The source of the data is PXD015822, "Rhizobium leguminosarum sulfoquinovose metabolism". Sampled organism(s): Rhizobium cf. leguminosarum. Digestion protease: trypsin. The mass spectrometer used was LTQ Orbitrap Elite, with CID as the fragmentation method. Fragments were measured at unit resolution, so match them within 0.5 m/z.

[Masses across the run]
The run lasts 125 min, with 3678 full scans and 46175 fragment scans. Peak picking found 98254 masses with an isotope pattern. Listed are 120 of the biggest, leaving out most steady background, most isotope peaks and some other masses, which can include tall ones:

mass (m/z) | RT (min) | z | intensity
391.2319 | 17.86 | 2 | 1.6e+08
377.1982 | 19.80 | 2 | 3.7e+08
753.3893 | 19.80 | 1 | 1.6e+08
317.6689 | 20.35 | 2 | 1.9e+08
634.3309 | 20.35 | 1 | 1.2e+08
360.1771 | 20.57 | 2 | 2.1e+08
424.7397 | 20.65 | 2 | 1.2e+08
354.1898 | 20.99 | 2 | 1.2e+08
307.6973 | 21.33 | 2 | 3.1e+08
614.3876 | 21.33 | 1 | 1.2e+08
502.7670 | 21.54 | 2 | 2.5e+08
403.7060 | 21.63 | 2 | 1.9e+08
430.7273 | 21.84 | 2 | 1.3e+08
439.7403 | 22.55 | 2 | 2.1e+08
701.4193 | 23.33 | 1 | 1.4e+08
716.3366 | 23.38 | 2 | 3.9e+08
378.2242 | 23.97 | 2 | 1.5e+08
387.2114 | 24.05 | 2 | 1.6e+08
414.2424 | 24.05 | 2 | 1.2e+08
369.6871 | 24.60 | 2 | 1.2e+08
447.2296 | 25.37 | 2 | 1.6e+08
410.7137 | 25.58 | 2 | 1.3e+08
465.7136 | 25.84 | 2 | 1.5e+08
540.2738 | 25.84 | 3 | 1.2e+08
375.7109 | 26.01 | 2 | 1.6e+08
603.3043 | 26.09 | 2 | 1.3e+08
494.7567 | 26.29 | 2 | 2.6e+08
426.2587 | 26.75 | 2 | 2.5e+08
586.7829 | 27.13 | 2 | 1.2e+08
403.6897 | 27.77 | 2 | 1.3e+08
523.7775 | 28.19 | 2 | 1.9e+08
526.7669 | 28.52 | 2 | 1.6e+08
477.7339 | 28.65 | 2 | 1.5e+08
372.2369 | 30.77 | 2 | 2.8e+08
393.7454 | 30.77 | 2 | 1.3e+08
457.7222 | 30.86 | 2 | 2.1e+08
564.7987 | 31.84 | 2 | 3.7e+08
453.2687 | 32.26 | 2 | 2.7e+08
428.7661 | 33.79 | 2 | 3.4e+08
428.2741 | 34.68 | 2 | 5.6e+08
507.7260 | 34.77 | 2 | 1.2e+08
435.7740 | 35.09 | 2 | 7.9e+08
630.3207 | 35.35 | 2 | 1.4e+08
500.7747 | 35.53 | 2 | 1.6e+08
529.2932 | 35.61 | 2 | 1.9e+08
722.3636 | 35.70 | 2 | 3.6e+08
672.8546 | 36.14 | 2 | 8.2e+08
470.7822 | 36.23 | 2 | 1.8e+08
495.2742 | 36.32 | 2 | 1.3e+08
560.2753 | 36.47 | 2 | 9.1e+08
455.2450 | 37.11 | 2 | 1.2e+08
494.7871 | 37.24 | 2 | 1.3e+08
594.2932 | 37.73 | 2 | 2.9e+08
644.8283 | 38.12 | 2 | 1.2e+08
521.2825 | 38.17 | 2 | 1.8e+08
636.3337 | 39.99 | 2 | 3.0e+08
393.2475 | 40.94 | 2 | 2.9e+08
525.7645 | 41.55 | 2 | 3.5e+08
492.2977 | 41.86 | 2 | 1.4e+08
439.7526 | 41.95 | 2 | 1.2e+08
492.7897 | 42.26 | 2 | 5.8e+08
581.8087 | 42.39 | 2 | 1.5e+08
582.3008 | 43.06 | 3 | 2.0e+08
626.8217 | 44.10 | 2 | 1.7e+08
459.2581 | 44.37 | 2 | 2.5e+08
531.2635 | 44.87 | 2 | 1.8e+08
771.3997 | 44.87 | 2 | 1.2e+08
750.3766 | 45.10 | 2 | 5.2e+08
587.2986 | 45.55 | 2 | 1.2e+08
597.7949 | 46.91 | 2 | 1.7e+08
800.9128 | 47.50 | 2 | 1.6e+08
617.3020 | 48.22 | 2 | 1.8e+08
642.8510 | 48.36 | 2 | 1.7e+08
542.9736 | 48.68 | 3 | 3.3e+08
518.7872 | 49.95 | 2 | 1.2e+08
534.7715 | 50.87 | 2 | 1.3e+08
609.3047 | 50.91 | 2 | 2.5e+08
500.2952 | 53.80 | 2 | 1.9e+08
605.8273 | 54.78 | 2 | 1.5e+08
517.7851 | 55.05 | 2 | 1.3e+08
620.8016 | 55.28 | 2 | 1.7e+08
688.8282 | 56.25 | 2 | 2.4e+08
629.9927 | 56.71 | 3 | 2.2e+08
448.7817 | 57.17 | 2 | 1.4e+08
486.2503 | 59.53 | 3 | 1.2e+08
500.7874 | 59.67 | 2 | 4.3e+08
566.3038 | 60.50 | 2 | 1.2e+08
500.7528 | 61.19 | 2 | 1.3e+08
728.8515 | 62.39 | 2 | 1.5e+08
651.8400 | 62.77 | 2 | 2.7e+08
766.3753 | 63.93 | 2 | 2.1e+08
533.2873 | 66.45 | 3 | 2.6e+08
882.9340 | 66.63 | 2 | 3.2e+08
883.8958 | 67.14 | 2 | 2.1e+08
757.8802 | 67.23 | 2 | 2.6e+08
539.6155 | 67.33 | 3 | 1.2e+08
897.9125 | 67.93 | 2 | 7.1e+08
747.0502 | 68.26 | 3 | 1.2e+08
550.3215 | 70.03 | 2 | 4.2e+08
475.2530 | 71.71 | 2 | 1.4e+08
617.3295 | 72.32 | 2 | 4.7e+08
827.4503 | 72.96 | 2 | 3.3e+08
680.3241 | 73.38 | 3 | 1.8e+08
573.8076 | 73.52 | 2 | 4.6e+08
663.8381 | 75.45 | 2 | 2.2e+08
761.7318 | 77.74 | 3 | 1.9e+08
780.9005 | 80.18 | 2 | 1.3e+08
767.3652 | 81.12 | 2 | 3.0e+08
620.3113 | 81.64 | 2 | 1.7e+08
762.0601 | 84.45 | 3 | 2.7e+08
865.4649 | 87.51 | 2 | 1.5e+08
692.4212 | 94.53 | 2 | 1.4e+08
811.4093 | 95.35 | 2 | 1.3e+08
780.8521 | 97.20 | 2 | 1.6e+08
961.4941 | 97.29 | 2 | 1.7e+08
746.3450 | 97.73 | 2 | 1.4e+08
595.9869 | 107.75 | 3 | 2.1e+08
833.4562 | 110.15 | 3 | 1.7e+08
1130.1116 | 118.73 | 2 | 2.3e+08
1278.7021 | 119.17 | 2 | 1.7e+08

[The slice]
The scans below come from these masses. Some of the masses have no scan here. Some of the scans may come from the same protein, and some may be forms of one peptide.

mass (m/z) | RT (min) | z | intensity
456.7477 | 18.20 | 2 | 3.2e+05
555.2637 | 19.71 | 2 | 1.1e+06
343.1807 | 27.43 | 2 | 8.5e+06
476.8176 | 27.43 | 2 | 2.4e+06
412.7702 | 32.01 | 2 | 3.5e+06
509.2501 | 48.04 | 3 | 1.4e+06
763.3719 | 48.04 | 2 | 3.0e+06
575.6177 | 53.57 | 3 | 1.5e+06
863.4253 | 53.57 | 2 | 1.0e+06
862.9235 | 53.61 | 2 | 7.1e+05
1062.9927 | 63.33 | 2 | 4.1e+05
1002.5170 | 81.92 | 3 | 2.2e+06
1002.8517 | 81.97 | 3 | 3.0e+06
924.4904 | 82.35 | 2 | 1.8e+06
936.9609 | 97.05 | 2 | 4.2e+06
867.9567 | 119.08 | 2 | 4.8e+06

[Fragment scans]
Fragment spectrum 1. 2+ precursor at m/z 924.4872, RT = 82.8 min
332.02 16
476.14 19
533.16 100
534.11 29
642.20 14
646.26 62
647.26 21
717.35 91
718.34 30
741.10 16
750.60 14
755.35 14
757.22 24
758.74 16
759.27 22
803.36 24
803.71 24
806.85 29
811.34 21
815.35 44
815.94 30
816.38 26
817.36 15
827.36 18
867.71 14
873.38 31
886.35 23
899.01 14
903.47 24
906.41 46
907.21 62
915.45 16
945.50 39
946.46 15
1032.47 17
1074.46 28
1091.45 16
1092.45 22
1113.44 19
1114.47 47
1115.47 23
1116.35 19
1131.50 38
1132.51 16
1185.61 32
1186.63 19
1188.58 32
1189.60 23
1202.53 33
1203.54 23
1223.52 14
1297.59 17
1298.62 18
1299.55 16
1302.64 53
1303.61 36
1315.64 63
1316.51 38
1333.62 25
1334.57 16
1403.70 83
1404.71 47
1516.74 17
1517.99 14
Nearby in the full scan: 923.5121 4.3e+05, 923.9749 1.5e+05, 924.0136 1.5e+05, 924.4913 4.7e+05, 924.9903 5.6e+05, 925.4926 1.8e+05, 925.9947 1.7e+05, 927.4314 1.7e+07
Peptide candidates:
1. AFLLTNNEEVAIGSIEK: 0.99
Labelled peaks: b_3 332.02, y_4 476.14, y_5 533.16, y_5 iso1 534.11, b_6-18 642.20, y_6 646.26, y_6 iso1 647.26, y_7 717.35, y_7 iso1 718.34, y_14^2 758.74, y_15^2 815.35, y_8 816.38, y_8 iso1 817.36, b_8-17 886.35, b_8 903.47, parent-18^2 915.45, y_9 945.50, y_9 iso1 946.46, b_9 1032.47, y_10 1074.46, b_10-18 1113.44, b_10-17 1114.47, b_10-17 iso1 1115.47, b_10 1131.50, b_10 iso1 1132.51, y_11 1188.58, y_11 iso1 1189.60, b_11 1202.53, b_11 iso1 1203.54, b_12-18 1297.59, b_12-17 1298.62, b_12-17 iso1 1299.55, y_12 1302.64, y_12 iso1 1303.61, b_12 1315.64, b_12 iso1 1316.51, y_13 1403.70, y_13 iso1 1404.71, y_14 1516.74

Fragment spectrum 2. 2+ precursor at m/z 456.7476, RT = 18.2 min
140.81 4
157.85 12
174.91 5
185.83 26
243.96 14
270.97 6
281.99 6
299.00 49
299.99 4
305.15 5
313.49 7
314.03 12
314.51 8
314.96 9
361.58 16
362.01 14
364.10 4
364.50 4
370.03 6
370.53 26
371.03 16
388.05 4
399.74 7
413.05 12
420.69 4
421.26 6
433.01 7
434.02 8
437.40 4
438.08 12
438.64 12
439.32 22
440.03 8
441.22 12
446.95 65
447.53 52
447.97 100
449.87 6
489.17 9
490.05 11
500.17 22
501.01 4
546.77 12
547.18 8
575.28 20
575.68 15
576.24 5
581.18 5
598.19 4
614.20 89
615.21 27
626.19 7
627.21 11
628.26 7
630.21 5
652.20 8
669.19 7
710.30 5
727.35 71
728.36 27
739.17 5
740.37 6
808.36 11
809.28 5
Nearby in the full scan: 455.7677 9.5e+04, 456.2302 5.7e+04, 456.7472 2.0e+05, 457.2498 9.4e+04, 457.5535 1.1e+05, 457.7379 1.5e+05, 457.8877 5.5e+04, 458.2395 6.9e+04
Peptide candidates:
1. NALNGQAPK: 0.99
Labelled peaks: a_2 157.85, b_2 185.83, y_2 243.96, a_3 270.97, b_3-17 281.99, b_3 299.00, y_7^2 364.10, y_8^2 399.74, b_4 413.05, parent-18^2 447.97, y_5 500.17, y_5 iso1 501.01, b_6-17 581.18, b_6 598.19, y_6 614.20, y_6 iso1 615.21, b_7-17 652.20, b_7 669.19, y_7-17 710.30, y_7 727.35, y_7 iso1 728.36

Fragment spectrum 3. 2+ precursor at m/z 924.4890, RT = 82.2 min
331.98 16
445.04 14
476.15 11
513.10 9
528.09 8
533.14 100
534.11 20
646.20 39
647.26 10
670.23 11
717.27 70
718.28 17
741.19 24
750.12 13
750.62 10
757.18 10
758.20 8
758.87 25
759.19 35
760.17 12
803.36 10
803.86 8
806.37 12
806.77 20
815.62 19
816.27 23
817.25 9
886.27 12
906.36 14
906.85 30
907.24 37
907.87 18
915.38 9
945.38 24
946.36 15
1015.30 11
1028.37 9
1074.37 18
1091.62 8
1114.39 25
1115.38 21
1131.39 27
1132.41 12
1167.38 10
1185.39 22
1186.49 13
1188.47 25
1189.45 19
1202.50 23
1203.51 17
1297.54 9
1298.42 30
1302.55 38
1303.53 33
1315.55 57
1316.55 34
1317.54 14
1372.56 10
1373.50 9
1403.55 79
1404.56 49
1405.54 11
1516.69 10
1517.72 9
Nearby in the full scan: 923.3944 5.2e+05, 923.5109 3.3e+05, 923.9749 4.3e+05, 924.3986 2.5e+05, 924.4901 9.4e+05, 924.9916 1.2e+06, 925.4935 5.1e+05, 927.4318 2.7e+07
Same precursor as scan 1. The peaks in common include that scan's y_8, y_9, y_10, y_11, y_12, y_13, y_14 and y_14^2.
Peptide candidates:
1. AFLLTNNEEVAIGSIEK: 0.99
Labelled peaks: b_3 331.98, b_4 445.04, y_4 476.15, y_5 533.14, y_5 iso1 534.11, y_6 646.20, y_6 iso1 647.26, y_7 717.27, y_7 iso1 718.28, b_7-17 757.18, y_14^2 759.19, y_8 816.27, y_8 iso1 817.25, b_8-17 886.27, parent-18^2 915.38, y_9 945.38, y_9 iso1 946.36, b_9-17 1015.30, y_10 1074.37, b_10-17 1114.39, b_10-17 iso1 1115.38, b_10 1131.39, b_10 iso1 1132.41, b_11-17 1185.39, b_11-17 iso1 1186.49, y_11 1188.47, y_11 iso1 1189.45, b_11 1202.50, b_11 iso1 1203.51, b_12-18 1297.54, y_12 1302.55, y_12 iso1 1303.53, b_12 1315.55, b_12 iso1 1316.55, b_13 1372.56, b_13 iso1 1373.50, y_13 1403.55, y_13 iso1 1404.56, y_14 1516.69, y_14 iso1 1517.72

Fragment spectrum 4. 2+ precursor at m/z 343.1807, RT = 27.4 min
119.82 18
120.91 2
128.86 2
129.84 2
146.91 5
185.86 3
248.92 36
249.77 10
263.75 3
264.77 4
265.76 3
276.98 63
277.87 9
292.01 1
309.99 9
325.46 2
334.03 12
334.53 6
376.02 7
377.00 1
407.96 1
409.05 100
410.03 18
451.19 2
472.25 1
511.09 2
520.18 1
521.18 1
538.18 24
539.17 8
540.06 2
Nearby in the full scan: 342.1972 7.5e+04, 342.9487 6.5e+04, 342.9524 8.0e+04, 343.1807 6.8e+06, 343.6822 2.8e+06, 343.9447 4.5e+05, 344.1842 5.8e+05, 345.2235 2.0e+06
Peptide candidates: unassigned

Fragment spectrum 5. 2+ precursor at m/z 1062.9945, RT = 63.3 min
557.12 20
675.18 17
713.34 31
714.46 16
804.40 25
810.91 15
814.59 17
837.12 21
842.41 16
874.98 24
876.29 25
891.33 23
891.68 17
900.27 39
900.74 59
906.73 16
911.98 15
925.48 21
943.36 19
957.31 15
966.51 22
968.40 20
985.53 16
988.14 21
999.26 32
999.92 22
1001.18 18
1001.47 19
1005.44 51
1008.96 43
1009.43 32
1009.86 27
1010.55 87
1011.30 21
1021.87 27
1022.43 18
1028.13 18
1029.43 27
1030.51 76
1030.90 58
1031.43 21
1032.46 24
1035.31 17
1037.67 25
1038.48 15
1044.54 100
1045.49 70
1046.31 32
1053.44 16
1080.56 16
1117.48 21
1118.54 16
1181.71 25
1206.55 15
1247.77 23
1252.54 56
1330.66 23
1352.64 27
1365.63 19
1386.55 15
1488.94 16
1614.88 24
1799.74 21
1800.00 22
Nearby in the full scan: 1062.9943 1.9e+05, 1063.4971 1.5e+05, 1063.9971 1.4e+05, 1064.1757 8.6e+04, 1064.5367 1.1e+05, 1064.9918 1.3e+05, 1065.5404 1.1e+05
Peptide candidates: no reliable match

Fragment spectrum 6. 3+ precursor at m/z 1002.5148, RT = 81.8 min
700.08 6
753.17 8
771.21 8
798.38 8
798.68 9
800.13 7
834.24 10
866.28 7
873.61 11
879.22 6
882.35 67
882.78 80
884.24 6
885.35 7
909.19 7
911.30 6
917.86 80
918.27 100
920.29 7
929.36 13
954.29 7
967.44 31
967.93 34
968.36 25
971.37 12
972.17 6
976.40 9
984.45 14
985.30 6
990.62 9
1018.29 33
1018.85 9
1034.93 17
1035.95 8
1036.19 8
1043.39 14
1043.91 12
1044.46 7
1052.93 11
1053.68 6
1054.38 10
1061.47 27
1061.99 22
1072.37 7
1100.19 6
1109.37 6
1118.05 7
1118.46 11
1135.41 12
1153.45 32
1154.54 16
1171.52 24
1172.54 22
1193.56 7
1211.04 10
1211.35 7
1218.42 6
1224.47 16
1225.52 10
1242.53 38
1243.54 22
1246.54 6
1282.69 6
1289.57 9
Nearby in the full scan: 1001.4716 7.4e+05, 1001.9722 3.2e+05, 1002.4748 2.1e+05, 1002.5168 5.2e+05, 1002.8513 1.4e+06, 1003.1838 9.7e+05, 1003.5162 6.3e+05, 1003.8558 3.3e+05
Peptide candidates:
1. LISEAADALSTVAPAPATDGEALSISQAAHK: 0.90
Labelled peaks: b_8 771.21, y_16^2 798.68, y_17^2 834.24, b_9-18 866.28, y_18^2 882.78, b_9 884.24, y_19^2 918.27, y_20^2 967.93, b_10 971.37, y_21^2 1018.29, b_11-18 1054.38, y_22^2 1061.47, b_11 1072.37, y_24^2 1153.45, b_12 1171.52, b_12 iso1 1172.54, y_12-18 1193.56, y_25^2 1211.04, b_13-18 1224.47, b_13-18 iso1 1225.52, b_13 1242.53, b_13 iso1 1243.54, y_26^2 1246.54

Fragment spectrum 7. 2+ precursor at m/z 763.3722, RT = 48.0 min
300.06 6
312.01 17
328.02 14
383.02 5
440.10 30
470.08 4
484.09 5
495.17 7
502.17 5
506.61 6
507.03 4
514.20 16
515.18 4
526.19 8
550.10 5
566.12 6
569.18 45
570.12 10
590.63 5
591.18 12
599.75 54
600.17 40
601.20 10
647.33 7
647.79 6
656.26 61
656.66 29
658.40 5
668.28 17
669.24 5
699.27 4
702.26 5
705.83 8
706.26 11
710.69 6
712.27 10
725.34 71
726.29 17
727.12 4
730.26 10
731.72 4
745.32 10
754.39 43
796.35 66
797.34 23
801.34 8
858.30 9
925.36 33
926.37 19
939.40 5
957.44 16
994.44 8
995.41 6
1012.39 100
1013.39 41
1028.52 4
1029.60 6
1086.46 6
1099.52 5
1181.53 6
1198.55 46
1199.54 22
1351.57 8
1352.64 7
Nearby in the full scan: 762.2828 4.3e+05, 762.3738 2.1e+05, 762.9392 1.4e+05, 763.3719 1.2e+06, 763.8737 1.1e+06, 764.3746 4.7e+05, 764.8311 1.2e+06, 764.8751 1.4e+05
Peptide candidates:
1. DVIWSEAGVEGAHR: 0.99
Labelled peaks: a_3 300.06, y_2 312.01, b_3 328.02, y_3 383.02, y_4 440.10, y_10^2 506.61, b_4 514.20, b_4 iso1 515.18, y_5 569.18, y_5 iso1 570.12, y_11^2 599.75, b_5 601.20, y_12^2 656.26, y_6 668.28, y_6 iso1 669.24, a_6 702.26, y_13^2 706.26, b_6-18 712.27, y_7 725.34, y_7 iso1 726.29, b_6 730.26, parent-18^2 754.39, y_8 796.35, y_8 iso1 797.34, b_7 801.34, b_8 858.30, y_9 925.36, y_9 iso1 926.37, b_9-18 939.40, b_9 957.44, y_10-18 994.44, y_10 1012.39, y_10 iso1 1013.39, b_10 1086.46, y_11-17 1181.53, y_11 1198.55, y_11 iso1 1199.54, b_13 1351.57, b_13 iso1 1352.64

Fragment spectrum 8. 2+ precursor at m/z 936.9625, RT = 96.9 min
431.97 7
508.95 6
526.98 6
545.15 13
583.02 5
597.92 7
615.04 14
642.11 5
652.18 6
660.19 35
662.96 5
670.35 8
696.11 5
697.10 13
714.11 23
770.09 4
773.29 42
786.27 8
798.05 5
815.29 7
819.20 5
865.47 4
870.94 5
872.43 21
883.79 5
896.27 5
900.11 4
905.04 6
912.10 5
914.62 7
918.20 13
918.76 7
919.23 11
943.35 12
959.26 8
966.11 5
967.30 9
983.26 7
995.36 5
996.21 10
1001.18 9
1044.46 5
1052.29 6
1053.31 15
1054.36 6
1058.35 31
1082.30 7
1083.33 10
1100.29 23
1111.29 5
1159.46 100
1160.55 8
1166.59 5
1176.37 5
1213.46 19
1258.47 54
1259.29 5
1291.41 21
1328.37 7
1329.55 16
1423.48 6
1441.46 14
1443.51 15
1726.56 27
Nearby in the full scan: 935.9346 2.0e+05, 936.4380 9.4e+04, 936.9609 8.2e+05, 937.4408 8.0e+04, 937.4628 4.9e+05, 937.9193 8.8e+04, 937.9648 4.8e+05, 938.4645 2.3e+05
Peptide candidates:
1. DADQNAVTDAVLDLDAVK: 0.99
Labelled peaks: y_4 431.97, b_5-17 526.98, y_5 545.15, b_6-17 597.92, b_6 615.04, y_6-18 642.11, y_6 660.19, b_7-18 696.11, b_7-17 697.10, b_7 714.11, y_7 773.29, y_15^2 786.27, b_8-17 798.05, b_8 815.29, y_8 872.43, b_9-18 912.10, y_9 943.35, b_10-18 983.26, b_10 1001.18, y_10 1058.35, b_11-18 1082.30, b_11-17 1083.33, b_11 1100.29, y_11 1159.46, y_11 iso1 1160.55, b_12 1213.46, y_12 1258.47, y_12 iso1 1259.29, b_13 1328.37, y_13 1329.55, b_14-18 1423.48, b_14 1441.46, y_14 1443.51, b_17 1726.56

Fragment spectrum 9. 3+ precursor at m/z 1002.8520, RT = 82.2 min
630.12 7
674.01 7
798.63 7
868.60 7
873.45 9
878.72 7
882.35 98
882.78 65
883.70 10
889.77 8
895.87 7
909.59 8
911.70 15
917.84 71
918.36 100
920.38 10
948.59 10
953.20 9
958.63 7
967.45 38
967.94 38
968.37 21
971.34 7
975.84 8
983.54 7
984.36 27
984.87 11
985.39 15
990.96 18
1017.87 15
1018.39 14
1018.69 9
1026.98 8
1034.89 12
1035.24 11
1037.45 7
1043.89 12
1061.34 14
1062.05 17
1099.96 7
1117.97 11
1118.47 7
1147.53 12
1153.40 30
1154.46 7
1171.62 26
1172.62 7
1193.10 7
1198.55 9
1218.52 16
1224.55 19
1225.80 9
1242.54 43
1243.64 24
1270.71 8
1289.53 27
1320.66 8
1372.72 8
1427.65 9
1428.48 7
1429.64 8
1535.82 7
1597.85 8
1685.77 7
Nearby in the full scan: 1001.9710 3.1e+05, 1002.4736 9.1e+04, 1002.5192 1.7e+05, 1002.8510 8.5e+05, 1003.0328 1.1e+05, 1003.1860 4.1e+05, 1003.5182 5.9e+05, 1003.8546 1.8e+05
Peptide candidates:
1. LISEAADALSTVAPAPATDGEALSISQAAHK isolated at M+1: 0.90
Labelled peaks: y_16^2 798.63, y_18-18^2 873.45, y_18^2 882.35, y_19^2 918.36, y_20-18^2 958.63, y_20^2 967.94, b_10 971.34, b_21^2 990.96, y_21^2 1018.39, b_22^2 1026.98, y_22^2 1061.34, b_12 1171.62, b_12 iso1 1172.62, b_13-18 1224.55, b_13 1242.54, b_13 iso1 1243.64, y_14 1427.65, y_14 iso1 1428.48

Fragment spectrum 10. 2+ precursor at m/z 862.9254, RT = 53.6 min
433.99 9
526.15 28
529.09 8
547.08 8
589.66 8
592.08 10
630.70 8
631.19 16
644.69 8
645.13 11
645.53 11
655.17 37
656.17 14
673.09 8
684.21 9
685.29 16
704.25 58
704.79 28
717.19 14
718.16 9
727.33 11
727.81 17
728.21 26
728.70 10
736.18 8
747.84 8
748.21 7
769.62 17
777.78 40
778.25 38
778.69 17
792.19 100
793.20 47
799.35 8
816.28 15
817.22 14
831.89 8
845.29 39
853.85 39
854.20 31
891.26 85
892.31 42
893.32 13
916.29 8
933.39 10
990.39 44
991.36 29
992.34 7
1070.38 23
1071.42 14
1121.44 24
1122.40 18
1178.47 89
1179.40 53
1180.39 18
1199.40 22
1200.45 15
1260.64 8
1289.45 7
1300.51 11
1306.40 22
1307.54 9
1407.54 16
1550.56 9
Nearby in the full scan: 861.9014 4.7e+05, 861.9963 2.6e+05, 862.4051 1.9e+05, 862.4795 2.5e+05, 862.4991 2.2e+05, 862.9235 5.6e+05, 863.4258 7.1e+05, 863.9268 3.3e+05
Peptide candidates:
1. GLFTQGMVVHETYSR: 0.99
Labelled peaks: y_4 526.15, b_5-18 529.09, b_5 547.08, y_10^2 589.66, y_11-18^2 644.69, y_5 655.17, y_5 iso1 656.17, y_12^2 704.25, b_7-18 717.19, y_13^2 777.78, y_6 792.19, y_6 iso1 793.20, b_8-18 816.28, parent-18^2 853.85, y_7 891.26, y_7 iso1 892.31, b_9-17 916.29, b_9 933.39, y_8 990.39, y_8 iso1 991.36, b_10 1070.38, b_10 iso1 1071.42, y_9 1121.44, y_9 iso1 1122.40, y_10 1178.47, y_10 iso1 1179.40, b_11 1199.40, b_11 iso1 1200.45, y_11-17 1289.45, b_12 1300.51, y_11 1306.40, y_11 iso1 1307.54, y_12 1407.54, b_14 1550.56

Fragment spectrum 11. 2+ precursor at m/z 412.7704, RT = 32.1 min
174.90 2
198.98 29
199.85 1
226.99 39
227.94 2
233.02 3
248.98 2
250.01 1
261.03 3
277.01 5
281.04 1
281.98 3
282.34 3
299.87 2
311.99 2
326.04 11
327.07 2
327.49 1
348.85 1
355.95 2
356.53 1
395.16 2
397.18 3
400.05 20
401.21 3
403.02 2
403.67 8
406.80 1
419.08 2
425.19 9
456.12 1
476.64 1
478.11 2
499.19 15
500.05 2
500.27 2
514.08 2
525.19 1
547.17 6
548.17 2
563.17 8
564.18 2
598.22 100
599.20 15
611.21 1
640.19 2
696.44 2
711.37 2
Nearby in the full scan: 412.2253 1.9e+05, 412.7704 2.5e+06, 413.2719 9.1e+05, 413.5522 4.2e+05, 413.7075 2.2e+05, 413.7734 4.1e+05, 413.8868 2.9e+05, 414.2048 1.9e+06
Peptide candidates:
1. IIVVPQR: 0.98
Labelled peaks: a_2 198.98, b_2 226.99, b_3 326.04, a_4 397.18, y_3 400.05, y_3 iso1 401.21, parent-18^2 403.67, b_4 425.19, y_4 499.19, y_4 iso1 500.05, y_5 598.22, y_5 iso1 599.20

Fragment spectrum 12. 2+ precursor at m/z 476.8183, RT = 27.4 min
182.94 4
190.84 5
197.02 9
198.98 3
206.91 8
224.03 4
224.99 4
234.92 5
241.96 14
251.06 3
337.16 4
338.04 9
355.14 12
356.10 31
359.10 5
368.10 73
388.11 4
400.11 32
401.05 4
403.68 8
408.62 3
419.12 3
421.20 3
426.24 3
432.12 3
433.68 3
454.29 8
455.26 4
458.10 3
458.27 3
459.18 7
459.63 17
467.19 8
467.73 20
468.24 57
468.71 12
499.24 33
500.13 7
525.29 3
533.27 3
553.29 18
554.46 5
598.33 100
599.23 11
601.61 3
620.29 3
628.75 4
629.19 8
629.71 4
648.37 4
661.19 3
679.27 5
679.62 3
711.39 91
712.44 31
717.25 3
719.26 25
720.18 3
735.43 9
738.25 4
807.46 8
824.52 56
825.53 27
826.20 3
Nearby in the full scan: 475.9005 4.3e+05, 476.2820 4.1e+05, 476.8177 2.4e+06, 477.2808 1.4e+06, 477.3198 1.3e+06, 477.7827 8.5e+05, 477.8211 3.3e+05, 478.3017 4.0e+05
Relative to scan 11, this peptide measures about 128.10 Da heavier. The peaks in common include scan 11's y_3, y_4 and y_5. Shifted by that mass: scan 11's b_2 to 355.14 (b_3 here), b_3 to 454.29 (b_4 here), b_4 to 553.29 (b_5 here).
Peptide candidates:
1. KIIVVPQR: 0.98
Labelled peaks: b_2-18 224.03, b_3-18 337.16, b_3-17 338.04, b_3 355.14, y_6^2 356.10, y_3 400.11, y_3 iso1 401.05, a_4 426.24, b_4 454.29, parent-18^2 468.24, y_4 499.24, y_4 iso1 500.13, b_5 553.29, b_5 iso1 554.46, y_5 598.33, y_5 iso1 599.23, y_6 711.39, y_6 iso1 712.44, y_7-17 807.46, y_7 824.52, y_7 iso1 825.53

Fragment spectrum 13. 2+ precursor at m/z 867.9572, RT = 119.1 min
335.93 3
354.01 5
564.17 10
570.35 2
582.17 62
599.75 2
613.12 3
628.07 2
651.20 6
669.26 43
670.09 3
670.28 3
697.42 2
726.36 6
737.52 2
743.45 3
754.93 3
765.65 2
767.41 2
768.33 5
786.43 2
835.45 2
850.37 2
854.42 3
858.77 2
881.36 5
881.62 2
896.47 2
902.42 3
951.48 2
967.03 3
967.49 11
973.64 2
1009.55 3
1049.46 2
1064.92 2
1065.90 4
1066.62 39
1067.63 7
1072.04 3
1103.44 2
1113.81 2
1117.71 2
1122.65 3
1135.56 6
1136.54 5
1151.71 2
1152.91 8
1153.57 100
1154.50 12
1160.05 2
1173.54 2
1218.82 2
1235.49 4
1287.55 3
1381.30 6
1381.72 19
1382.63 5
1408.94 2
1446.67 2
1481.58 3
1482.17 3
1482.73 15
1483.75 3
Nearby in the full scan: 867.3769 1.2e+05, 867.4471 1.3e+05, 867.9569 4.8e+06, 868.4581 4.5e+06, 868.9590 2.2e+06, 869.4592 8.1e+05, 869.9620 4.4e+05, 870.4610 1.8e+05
Peptide candidates:
1. DAAEILIQLVSPMTPH: 0.99
Labelled peaks: y_3 354.01, y_5-18 564.17, y_5 582.17, b_6 613.12, y_6-18 651.20, y_6 669.26, y_6 iso1 670.09, b_7 726.36, y_7 768.33, b_8 854.42, y_8 881.36, b_9 967.49, y_9 1009.55, b_10-17 1049.46, b_10 1066.62, b_10 iso1 1067.63, y_10 1122.65, b_11-18 1135.56, b_11 1153.57, b_11 iso1 1154.50, b_13 1381.72, b_13 iso1 1382.63, b_14 1482.73, b_14 iso1 1483.75

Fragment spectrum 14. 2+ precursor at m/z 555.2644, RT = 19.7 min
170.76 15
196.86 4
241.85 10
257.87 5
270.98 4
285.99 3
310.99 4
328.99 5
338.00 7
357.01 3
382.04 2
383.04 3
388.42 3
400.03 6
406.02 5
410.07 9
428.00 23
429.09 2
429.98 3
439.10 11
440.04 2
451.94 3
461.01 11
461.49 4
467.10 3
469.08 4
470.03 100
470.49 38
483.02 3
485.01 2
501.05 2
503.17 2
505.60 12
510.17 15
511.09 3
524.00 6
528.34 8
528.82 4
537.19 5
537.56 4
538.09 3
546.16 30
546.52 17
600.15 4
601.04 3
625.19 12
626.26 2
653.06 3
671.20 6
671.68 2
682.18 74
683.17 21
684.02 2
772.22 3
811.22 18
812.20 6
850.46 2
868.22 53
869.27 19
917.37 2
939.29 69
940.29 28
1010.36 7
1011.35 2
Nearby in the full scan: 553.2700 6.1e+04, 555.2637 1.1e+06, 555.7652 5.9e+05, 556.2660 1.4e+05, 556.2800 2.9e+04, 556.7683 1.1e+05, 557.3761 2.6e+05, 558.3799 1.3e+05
Peptide candidates:
1. VAAGEGDATYR: 0.99
Labelled peaks: b_3 241.85, a_4 270.98, y_2 338.00, y_7^2 406.02, b_5-18 410.07, b_5 428.00, b_5 iso1 429.09, y_3 439.10, y_3 iso1 440.04, y_9-18^2 461.01, b_6-18 467.10, y_9^2 470.03, b_6 485.01, y_10^2 505.60, y_4 510.17, y_4 iso1 511.09, parent-18^2 546.16, b_7 600.15, y_5 625.19, y_5 iso1 626.26, b_8 671.20, y_6 682.18, y_6 iso1 683.17, b_9 772.22, y_7 811.22, y_7 iso1 812.20, y_8 868.22, y_8 iso1 869.27, b_10-18 917.37, y_9 939.29, y_9 iso1 940.29, y_10 1010.36, y_10 iso1 1011.35

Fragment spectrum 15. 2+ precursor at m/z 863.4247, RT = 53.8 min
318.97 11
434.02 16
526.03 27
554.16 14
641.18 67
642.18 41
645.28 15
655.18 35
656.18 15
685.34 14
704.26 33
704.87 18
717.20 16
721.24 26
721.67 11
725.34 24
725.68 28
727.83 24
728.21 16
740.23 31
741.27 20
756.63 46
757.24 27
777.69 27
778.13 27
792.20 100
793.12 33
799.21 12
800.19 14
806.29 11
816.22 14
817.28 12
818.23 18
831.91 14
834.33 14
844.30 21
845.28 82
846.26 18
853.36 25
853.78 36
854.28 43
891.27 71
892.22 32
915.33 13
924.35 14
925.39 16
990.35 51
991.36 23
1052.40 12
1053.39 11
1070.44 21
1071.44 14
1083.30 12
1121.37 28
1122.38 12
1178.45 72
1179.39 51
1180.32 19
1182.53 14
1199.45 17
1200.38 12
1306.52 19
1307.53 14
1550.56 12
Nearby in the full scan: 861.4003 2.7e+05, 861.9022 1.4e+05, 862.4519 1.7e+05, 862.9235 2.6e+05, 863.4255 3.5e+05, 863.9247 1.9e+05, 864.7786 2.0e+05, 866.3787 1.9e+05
Peptide candidates:
1. GLFTQGMVVHETYSR isolated at M+1: 0.99
Labelled peaks: y_4 526.03, y_5 655.18, y_5 iso1 656.18, y_12^2 704.26, b_7-18 717.20, y_13^2 777.69, y_6 792.20, y_6 iso1 793.12, a_8 806.29, b_8-18 816.22, b_8 834.33, parent-18^2 853.78, y_7 891.27, y_7 iso1 892.22, b_9-18 915.33, y_8 990.35, y_8 iso1 991.36, b_10-18 1052.40, b_10 1070.44, b_10 iso1 1071.44, y_9 1121.37, y_9 iso1 1122.38, y_10 1178.45, y_10 iso1 1179.39, b_11 1199.45, b_11 iso1 1200.38, y_11 1306.52, y_11 iso1 1307.53, b_14 1550.56

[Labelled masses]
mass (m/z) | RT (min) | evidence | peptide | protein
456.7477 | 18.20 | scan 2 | NALNGQAPK | leuS
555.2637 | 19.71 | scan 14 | VAAGEGDATYR | leuS
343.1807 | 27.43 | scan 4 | no label | -
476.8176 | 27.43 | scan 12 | KIIVVPQR | leuS
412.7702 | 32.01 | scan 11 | IIVVPQR | leuS
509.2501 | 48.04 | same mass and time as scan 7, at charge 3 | DVIWSEAGVEGAHR | leuS
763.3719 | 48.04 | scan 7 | DVIWSEAGVEGAHR | leuS
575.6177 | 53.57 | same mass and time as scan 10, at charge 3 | GLFTQGMVVHETYSR | leuS
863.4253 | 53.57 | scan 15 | GLFTQGMVVHETYSR isolated at M+1 | leuS
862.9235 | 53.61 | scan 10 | GLFTQGMVVHETYSR | leuS
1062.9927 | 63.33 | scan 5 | no label | -
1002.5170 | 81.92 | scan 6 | LISEAADALSTVAPAPATDGEALSISQAAHK | leuS
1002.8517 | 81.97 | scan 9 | LISEAADALSTVAPAPATDGEALSISQAAHK isolated at M+1 | leuS
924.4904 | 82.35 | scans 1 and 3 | AFLLTNNEEVAIGSIEK | leuS
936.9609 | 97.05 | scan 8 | DADQNAVTDAVLDLDAVK | leuS
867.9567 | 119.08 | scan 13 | DAAEILIQLVSPMTPH | leuS

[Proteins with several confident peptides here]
- Scans 1, 2, 3, 6, 7, 8, 9, 10, 11, 12, 13, 14 and 15: 10 peptides of Leucine--tRNA ligase (leuS, A0A7Y2R1U6, Rhizobium laguerreae). These scans cover residues 577-591, 616-632, 668-681, 689-719, 754-764, 769-784 and 836-870 of its 876 residues.